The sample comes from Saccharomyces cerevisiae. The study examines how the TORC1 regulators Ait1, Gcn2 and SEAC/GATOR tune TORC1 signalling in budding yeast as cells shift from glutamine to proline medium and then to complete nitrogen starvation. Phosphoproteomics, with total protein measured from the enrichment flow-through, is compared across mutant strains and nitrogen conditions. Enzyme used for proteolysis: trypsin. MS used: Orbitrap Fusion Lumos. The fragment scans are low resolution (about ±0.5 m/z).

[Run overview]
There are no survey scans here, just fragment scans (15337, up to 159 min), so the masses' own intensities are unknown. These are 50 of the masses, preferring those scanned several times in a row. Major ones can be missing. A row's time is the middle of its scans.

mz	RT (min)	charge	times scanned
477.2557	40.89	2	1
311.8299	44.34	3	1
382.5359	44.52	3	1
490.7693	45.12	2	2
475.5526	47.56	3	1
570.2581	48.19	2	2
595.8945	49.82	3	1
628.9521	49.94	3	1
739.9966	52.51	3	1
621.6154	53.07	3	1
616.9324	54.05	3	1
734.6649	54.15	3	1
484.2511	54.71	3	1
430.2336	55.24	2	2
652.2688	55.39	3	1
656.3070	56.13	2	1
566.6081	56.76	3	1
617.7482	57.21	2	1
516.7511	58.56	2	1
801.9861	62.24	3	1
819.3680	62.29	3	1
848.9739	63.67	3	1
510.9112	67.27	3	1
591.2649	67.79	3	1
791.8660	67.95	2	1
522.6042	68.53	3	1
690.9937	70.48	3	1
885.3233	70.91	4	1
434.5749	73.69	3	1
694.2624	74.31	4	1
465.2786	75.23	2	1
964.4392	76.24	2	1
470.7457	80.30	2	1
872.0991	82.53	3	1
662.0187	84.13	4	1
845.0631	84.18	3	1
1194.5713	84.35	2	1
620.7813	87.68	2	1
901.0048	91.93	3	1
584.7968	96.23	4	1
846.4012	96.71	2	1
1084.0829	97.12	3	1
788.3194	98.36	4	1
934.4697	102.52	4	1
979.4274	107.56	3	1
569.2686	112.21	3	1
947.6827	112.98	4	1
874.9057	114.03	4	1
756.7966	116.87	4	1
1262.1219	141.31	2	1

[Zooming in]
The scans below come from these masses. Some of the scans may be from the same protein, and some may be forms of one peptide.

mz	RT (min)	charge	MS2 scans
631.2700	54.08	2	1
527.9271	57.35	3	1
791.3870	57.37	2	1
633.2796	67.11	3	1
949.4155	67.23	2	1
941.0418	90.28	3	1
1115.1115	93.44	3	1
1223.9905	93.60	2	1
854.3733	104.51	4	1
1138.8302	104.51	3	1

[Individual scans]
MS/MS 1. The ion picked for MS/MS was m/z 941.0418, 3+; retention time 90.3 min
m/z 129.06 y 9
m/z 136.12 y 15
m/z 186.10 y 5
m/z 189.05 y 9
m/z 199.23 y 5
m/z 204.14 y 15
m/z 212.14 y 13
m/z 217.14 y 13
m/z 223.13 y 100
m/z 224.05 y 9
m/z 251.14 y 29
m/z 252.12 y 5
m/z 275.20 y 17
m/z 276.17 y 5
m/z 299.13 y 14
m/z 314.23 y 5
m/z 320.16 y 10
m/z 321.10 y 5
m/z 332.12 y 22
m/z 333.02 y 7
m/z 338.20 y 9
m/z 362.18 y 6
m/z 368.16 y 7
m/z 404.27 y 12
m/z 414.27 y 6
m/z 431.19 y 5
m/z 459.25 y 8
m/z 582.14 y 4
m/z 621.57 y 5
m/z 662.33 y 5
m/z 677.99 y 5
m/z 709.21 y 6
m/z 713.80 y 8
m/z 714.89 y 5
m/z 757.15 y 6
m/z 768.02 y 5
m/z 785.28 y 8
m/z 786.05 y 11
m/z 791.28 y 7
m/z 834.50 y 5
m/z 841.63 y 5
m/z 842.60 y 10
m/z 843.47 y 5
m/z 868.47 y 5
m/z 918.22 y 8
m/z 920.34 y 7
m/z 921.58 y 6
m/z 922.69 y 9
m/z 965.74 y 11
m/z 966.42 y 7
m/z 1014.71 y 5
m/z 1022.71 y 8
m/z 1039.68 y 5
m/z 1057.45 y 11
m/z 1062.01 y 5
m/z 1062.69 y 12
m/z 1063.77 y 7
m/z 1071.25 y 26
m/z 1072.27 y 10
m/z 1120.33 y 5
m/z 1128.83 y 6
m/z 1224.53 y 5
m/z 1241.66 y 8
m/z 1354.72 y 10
Fragment assignments:
204.14 → y2 +GK
275.20 → y3 +A
404.27 → y4 +E
662.33 → y6 +EE
791.28 → y7 +E
920.34 → y8 +E
1057.45 → y9 +H
834.50 → y15(2+)
1014.71 → y18(2+) +SC[Carbamidomethyl]L
251.14 → b2 +SY
338.20 → b3 +S
582.14 → b5 +ED
186.10 → y2-H2O
1241.66 → y11-H3PO4
677.99 → y12-H3PO4(2+)
757.15 → y14-H3PO4(2+)
1022.71 → y19-H3PO4(2+)
1062.69 → y19-H2O(2+)
320.16 → b3-H2O
966.42 → b18-H3PO4(2+)
1224.53 → b22-H3PO4(2+)
223.13 → a2
785.28 → y15-H3PO4(2+) or y21(3+)
136.12 → imm Y
Leading candidate: SYSEDPNSC[Carbamidomethyl]LGSALS[Phospho]DHEEEEEAGK at M+1 (confidence 0.90); SYSEDPNSC[Carbamidomethyl]LGS[Phospho]ALSDHEEEEEAGK at M+1 (confidence 0.05)
Positional isomers that this scan does not fully resolve.

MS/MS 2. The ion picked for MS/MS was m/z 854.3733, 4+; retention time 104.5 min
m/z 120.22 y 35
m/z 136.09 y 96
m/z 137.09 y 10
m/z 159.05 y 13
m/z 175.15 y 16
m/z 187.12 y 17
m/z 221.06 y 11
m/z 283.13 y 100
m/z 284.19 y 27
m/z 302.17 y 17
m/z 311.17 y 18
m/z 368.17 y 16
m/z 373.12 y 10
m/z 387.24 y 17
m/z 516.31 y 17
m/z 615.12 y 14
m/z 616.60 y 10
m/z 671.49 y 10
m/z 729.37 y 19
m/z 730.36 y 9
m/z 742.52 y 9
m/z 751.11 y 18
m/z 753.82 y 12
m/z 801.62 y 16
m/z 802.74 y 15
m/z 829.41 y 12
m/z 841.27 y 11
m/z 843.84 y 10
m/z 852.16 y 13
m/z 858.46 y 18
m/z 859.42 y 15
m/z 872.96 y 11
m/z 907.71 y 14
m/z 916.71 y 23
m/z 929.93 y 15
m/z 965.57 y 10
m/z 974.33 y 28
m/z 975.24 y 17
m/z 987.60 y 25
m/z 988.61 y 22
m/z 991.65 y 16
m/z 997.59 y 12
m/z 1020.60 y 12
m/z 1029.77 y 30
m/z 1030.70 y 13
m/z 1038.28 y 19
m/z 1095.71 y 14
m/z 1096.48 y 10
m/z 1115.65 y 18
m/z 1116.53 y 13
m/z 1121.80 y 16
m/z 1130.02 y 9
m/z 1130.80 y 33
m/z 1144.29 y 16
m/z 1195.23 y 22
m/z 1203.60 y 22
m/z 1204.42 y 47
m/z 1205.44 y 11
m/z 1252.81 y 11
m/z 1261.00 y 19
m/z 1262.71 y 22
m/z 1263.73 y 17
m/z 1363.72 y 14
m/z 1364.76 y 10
Fragment assignments:
175.15 → y1 +R
387.24 → y3 +LV
516.31 → y4 +E
729.37 → y6 +NV
858.46 → y7 +E
987.60 → y8 +E
1115.65 → y9 +K
1262.71 → y10 +F
1363.72 → y11 +T
751.11 → y12(2+) +H
801.62 → y13(2+) +T
852.16 → y14(2+) +T
916.71 → y15(2+) +E
974.33 → y16(2+) +D
1038.28 → y17(2+) +Q
1095.71 → y18(2+) +D
1252.81 → y20(2+) +FS[Phospho]
311.17 → b2 +FY
368.17 → b3 +G
1130.02 → y19-H3PO4(2+)
1203.60 → y20-H3PO4(2+)
283.13 → a2
907.71 → y15-H2O(2+) or b15(2+)
120.22 → imm F
136.09 → imm Y
730.36 → y6 M+1
1116.53 → y9 M+1
1263.73 → y10 M+1
1364.76 → y11 M+1
Leading candidate: FYGEDANNFS[Phospho]DQDETTHTFKEENVELVR (confidence 0.98)

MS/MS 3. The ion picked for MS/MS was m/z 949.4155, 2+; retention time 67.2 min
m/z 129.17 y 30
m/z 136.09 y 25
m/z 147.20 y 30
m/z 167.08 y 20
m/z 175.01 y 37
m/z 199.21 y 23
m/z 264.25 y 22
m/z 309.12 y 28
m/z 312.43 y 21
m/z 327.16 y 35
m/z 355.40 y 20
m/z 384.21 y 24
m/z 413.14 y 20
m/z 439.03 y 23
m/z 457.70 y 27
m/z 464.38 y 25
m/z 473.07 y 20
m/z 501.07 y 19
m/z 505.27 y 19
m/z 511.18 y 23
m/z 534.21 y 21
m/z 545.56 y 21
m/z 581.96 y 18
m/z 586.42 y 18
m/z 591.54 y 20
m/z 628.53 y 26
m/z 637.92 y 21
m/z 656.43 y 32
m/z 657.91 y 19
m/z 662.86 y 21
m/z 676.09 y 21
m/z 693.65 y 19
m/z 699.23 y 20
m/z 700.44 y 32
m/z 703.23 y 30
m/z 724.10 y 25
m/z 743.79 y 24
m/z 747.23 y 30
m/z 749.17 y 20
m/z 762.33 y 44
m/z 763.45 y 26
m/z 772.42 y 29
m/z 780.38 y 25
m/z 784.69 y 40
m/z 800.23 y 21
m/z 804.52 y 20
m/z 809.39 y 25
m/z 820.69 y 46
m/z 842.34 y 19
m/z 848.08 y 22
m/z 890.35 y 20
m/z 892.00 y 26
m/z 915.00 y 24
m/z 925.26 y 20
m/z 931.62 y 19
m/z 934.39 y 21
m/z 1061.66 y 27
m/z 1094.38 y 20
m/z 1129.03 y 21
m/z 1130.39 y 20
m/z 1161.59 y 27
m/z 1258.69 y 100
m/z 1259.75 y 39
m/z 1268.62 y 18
Fragment assignments:
175.01 → y1 +R
762.33 → y6
890.35 → y7 +Q
1161.59 → y10 +TLG
1258.69 → y11 +P
749.17 → y13(2+) +AS[Phospho]
473.07 → b5
199.21 → b2-H2O
327.16 → b3-H2O
384.21 → b4-H2O
934.39 → b9-NH3
136.09 → imm Y
763.45 → y6 M+1
1259.75 → y11 M+1
Leading candidate: ESQGAS[Phospho]PTLGQSEAYHR (confidence 0.95)

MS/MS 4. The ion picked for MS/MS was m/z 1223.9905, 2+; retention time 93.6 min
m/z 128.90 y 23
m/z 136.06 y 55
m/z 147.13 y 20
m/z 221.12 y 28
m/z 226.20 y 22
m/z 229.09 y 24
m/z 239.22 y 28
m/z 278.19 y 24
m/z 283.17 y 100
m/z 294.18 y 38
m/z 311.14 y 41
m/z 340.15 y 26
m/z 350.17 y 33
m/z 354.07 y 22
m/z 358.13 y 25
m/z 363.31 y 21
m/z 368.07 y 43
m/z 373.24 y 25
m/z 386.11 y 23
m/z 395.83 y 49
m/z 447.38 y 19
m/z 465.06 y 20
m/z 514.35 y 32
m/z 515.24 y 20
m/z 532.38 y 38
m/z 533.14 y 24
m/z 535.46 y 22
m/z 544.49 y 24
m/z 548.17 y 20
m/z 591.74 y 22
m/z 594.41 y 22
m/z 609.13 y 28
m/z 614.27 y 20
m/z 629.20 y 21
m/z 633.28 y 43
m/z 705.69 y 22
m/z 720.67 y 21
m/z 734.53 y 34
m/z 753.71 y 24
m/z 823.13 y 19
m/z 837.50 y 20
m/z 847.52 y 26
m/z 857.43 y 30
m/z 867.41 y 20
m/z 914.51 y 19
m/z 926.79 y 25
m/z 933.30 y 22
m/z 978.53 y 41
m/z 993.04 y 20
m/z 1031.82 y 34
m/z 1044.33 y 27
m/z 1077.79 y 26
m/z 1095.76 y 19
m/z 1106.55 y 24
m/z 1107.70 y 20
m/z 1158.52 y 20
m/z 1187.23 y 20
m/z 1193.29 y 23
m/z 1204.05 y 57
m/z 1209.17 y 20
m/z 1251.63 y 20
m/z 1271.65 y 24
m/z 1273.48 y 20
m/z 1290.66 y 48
Fragment assignments:
147.13 → y1 +K
294.18 → y2 +F
532.38 → y4 +HT
633.28 → y5 +T
734.53 → y6 +T
978.53 → y8 +DE
1106.55 → y9 +Q
311.14 → b2 +FY
368.07 → b3 +G
1290.66 → y11-H3PO4
350.17 → b3-H2O
594.41 → b5-H2O
283.17 → a2
340.15 → a3
136.06 → imm Y
1107.70 → y9 M+1
Leading candidate: FYGEDANNFS[Phospho]DQDETTHTFK at M+1 (confidence 0.98)

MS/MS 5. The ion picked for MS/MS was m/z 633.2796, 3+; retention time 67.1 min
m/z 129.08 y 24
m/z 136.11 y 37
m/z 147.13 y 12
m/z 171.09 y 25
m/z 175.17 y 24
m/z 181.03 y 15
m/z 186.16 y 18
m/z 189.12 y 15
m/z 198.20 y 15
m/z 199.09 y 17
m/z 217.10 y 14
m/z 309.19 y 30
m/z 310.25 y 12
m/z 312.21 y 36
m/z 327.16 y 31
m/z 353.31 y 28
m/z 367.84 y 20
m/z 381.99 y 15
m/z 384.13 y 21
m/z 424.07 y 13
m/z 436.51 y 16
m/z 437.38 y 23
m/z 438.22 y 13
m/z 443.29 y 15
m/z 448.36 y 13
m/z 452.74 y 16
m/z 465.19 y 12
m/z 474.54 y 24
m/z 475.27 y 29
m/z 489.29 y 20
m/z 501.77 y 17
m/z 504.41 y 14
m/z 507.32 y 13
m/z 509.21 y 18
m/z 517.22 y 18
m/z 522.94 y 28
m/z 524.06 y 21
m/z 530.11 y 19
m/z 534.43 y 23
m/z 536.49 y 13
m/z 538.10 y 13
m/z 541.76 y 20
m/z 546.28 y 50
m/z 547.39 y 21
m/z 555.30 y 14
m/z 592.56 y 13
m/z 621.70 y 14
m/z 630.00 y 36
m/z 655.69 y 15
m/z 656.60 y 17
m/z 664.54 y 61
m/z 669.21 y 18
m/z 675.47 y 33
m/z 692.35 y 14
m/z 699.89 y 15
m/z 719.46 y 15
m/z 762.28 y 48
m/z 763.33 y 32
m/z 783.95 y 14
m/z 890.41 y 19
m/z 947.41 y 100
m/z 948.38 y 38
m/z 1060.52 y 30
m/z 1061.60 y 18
Same neutral mass as scan 3, in a different charge state and at about the same time. Recurring here: that scan's y1, y6 and y7.
Fragment assignments:
175.17 → y1 +R
312.21 → y2 +H
475.27 → y3 +Y
546.28 → y4 +A
675.47 → y5 +E
762.28 → y6 +S
890.41 → y7 +Q
947.41 → y8 +G
474.54 → y8(2+)
1060.52 → y9 +L
630.00 → y11(2+) +PT
217.10 → b2 +ES
664.54 → y12-H3PO4(2+)
699.89 → y13-H3PO4(2+)
199.09 → b2-H2O
327.16 → b3-H2O
384.13 → b4-H2O
189.12 → a2
136.11 → imm Y
547.39 → y4 M+1
948.38 → y8 M+1
1061.60 → y9 M+1
Leading candidate: ESQGAS[Phospho]PTLGQSEAYHR (confidence 0.98)

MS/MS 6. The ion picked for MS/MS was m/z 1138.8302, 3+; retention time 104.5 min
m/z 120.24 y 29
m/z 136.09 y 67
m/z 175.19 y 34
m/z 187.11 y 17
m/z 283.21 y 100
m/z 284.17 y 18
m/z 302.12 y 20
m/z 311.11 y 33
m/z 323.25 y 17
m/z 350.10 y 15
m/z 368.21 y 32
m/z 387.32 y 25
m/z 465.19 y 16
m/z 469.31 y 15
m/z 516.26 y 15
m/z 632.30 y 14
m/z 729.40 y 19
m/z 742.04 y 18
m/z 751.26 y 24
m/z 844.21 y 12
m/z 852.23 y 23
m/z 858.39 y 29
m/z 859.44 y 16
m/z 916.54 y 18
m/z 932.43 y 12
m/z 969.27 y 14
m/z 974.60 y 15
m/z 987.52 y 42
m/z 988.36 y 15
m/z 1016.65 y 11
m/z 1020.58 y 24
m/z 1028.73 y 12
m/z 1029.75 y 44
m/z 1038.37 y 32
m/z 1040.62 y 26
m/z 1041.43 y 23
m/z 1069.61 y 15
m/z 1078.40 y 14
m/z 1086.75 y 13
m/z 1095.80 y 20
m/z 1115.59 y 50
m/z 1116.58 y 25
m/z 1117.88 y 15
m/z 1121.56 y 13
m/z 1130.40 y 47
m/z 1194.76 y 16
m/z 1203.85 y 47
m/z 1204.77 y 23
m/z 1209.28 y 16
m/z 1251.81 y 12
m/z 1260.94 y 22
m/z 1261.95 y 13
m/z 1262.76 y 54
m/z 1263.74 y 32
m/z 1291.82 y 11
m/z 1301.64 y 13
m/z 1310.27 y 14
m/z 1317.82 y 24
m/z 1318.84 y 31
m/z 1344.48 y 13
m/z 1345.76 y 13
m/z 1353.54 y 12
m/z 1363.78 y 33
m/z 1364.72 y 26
The same neutral mass as scan 2, at another charge and at about the same time. Shared peaks include that scan's y8, y9, y10, y11, y14(2+), y15(2+), y17(2+) and y18(2+).
Fragment assignments:
175.19 → y1 +R
387.32 → y3 +LV
516.26 → y4 +E
729.40 → y6 +NV
987.52 → y8 +EE
1115.59 → y9 +K
1262.76 → y10 +F
1363.78 → y11 +T
852.23 → y14(2+) +TTH
916.54 → y15(2+) +E
1038.37 → y17(2+) +QD
1095.80 → y18(2+) +D
1016.65 → y25(3+)
311.11 → b2 +FY
368.21 → b3 +G
1345.76 → y11-H2O
1086.75 → y18-H2O(2+)
1203.85 → y20-H3PO4(2+)
1317.82 → y22-H3PO4(2+)
350.10 → b3-H2O
283.21 → a2
858.39 → b15-H3PO4(2+) or y7
136.09 → imm Y
988.36 → y8 M+1
1116.58 → y9 M+1
1263.74 → y10 M+1
1364.72 → y11 M+1
Leading candidate: FYGEDANNFS[Phospho]DQDETTHTFKEENVELVR (confidence 0.80); FYGEDANNFSDQDET[Phospho]THTFKEENVELVR (confidence 0.10); FYGEDANNFSDQDETT[Phospho]HTFKEENVELVR (confidence 0.05)
Positional isomers that this scan does not fully resolve.

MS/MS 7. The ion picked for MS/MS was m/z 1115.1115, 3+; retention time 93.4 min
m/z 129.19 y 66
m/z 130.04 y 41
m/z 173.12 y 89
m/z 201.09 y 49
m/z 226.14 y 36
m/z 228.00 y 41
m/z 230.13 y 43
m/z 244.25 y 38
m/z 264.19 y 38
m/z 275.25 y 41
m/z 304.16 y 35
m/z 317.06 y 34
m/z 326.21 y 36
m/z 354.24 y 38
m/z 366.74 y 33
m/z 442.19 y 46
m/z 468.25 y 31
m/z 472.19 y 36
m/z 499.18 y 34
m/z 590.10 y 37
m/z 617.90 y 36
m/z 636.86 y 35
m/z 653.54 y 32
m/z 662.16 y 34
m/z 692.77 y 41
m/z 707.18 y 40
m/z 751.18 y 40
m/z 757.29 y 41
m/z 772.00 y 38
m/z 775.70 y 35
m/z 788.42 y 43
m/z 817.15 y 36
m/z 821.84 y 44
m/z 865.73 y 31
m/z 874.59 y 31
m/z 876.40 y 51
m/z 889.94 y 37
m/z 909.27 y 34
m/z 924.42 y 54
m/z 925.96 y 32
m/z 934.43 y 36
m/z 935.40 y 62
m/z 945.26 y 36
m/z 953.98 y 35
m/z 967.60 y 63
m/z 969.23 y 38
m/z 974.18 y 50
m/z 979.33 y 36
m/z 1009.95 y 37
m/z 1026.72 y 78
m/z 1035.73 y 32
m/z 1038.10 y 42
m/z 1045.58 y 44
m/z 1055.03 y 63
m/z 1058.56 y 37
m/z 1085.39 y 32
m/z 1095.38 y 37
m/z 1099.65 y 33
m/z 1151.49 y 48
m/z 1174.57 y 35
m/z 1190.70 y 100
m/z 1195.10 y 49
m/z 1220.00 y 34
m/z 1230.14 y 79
Fragment assignments: -
Leading candidate: no reliable match

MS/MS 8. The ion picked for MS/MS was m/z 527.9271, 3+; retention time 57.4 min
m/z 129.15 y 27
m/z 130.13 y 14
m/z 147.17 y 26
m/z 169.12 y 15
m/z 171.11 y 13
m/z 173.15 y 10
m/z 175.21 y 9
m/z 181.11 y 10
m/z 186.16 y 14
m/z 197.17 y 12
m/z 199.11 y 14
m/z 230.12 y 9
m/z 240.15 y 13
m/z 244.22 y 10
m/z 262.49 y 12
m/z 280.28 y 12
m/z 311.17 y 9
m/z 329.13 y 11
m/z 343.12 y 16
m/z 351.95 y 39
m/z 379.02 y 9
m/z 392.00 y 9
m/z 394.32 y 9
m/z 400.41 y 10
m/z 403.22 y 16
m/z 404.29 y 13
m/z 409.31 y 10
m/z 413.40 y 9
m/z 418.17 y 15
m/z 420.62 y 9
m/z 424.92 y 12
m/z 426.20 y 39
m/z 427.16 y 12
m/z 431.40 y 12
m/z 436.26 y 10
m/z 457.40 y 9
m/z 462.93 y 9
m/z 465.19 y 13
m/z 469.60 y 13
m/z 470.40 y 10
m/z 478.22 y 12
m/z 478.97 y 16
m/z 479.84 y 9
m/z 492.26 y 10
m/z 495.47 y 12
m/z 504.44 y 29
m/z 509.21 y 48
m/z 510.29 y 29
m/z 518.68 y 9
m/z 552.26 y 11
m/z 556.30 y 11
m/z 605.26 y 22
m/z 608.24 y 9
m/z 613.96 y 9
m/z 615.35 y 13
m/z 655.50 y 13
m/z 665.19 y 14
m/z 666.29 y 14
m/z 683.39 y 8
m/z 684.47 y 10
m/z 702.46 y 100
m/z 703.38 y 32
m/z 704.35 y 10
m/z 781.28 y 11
Fragment assignments:
147.17 → y1 +K
403.22 → y4 +AGK
504.44 → y5 +T
702.46 → y7 +PT
351.95 → y7(2+)
613.96 → y12(2+)
175.21 → b2 +SS
552.26 → b5 +T[Phospho]PV
666.29 → b6 +N
781.28 → b7 +D
605.26 → y6 or b13-H3PO4(2+)
495.47 → precursor-H3PO4(3+)
703.38 → y7 M+1
Leading candidate: SST[Phospho]PVNDVPTTAGKK (confidence 0.95)

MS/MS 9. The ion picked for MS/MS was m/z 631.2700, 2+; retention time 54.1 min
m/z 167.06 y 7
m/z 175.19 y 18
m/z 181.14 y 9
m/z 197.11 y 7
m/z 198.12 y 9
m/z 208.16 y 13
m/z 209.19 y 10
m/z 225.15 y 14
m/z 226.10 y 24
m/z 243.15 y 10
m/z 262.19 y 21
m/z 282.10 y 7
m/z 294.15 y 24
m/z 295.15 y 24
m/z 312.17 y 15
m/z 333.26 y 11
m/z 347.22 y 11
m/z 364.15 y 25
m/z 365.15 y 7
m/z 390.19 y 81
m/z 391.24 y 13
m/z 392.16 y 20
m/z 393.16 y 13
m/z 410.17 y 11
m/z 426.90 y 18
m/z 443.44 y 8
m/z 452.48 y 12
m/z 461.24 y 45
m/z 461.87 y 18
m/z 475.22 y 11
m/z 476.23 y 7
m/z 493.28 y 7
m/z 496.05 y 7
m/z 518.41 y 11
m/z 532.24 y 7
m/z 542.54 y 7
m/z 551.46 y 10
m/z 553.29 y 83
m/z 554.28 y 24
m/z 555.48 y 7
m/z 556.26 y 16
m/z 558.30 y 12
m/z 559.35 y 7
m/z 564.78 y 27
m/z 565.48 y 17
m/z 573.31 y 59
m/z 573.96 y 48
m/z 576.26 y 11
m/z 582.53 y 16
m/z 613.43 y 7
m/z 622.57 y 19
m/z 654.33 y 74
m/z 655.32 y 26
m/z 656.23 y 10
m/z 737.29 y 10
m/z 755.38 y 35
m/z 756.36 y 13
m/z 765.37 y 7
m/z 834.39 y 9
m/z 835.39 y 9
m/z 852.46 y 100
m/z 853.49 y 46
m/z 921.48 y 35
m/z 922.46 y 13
Fragment assignments:
175.19 → y1 +R
262.19 → y2 +S
333.26 → y3 +A
390.19 → y4 +G
553.29 → y5 +Y
654.33 → y6 +T
755.38 → y7 +T
852.46 → y8 +P
426.90 → y8(2+)
243.15 → b2 +QN
410.17 → b3 +S[Phospho]
834.39 → y8-H2O
921.48 → y9-H3PO4
461.24 → y9-H3PO4(2+)
518.41 → y10-H3PO4(2+)
225.15 → b2-H2O
226.10 → b2-NH3
312.17 → b3-H3PO4
392.16 → b3-H2O
582.53 → precursor-H3PO4(2+)
622.57 → precursor-H2O(2+)
391.24 → y4 M+1
554.28 → y5 M+1
655.32 → y6 M+1
756.36 → y7 M+1
853.49 → y8 M+1
922.46 → y9-H3PO4 M+1
Leading candidate: QNS[Phospho]PTTYGASR (confidence 0.99)

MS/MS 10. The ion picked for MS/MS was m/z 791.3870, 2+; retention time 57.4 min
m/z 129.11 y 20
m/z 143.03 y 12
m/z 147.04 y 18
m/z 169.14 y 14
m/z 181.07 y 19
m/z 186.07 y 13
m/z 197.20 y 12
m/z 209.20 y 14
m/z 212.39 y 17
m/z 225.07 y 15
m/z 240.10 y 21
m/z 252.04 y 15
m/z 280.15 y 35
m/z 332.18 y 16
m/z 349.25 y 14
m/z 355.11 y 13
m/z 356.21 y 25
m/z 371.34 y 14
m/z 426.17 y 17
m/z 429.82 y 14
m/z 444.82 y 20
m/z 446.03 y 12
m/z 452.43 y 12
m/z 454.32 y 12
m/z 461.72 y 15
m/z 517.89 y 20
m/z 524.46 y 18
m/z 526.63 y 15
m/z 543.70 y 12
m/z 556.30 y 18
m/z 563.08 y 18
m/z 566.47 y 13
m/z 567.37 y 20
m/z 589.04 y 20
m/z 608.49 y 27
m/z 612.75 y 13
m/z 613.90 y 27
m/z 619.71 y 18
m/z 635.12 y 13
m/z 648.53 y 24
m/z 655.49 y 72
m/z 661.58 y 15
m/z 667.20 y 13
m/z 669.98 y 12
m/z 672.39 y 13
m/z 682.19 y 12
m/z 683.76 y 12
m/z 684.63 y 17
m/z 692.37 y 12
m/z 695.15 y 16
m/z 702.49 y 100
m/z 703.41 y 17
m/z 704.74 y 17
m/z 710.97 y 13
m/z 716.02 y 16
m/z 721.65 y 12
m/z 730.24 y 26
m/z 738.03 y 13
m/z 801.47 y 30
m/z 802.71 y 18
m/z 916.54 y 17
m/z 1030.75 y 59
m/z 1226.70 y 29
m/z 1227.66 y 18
Fragment assignments:
332.18 → y3 +GKK
702.49 → y7
801.47 → y8 +V
916.54 → y9 +D
1030.75 → y10 +N
1226.70 → y12 +PV
613.90 → y12(2+)
356.21 → b3 +SST[Phospho]
129.11 → y1-H2O
655.49 → y13-H3PO4(2+)
355.11 → b4-H3PO4
454.32 → b5-H3PO4
147.04 → y1 or a2
703.41 → y7 M+1
1227.66 → y12 M+1
Leading candidate: SST[Phospho]PVNDVPTTAGKK (confidence 0.75); S[Phospho]STPVNDVPTTAGKK (confidence 0.15); SS[Phospho]TPVNDVPTTAGKK (confidence 0.05)
Positional isomers that this scan does not fully resolve.

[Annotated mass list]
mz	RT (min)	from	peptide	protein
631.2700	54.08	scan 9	QNS[Phospho]PTTYGASR	LEO1
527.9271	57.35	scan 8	SST[Phospho]PVNDVPTTAGKK	YLR419W
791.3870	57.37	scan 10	SST[Phospho]PVNDVPTTAGKK (site uncertain)	YLR419W
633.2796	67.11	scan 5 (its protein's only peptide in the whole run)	ESQGAS[Phospho]PTLGQSEAYHR	JJJ2 (rests on one peptide)
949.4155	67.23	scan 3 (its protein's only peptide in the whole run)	ESQGAS[Phospho]PTLGQSEAYHR	JJJ2 (rests on one peptide)
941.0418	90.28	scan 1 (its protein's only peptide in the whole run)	SYSEDPNSC[Carbamidomethyl]LGSALS[Phospho]DHEEEEEAGK at M+1 (site uncertain)	JJJ2 (rests on one peptide)
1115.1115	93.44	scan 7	unlabelled	-
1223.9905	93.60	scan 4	FYGEDANNFS[Phospho]DQDETTHTFK at M+1	LEO1
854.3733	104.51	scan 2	FYGEDANNFS[Phospho]DQDETTHTFKEENVELVR	LEO1
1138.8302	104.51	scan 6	FYGEDANNFS[Phospho]DQDETTHTFKEENVELVR (site uncertain)	LEO1

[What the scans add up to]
- Scans 1, 3 and 5: 2 peptides of J protein JJJ2 (JJJ2, P46997). These scans cover residues 100-116 and 215-239 of its 583 residues.
- Scans 2, 4, 6 and 9: 3 peptides of RNA polymerase-associated protein LEO1 (LEO1, P38439). These scans cover residues 123-150 and 370-380 of its 464 residues.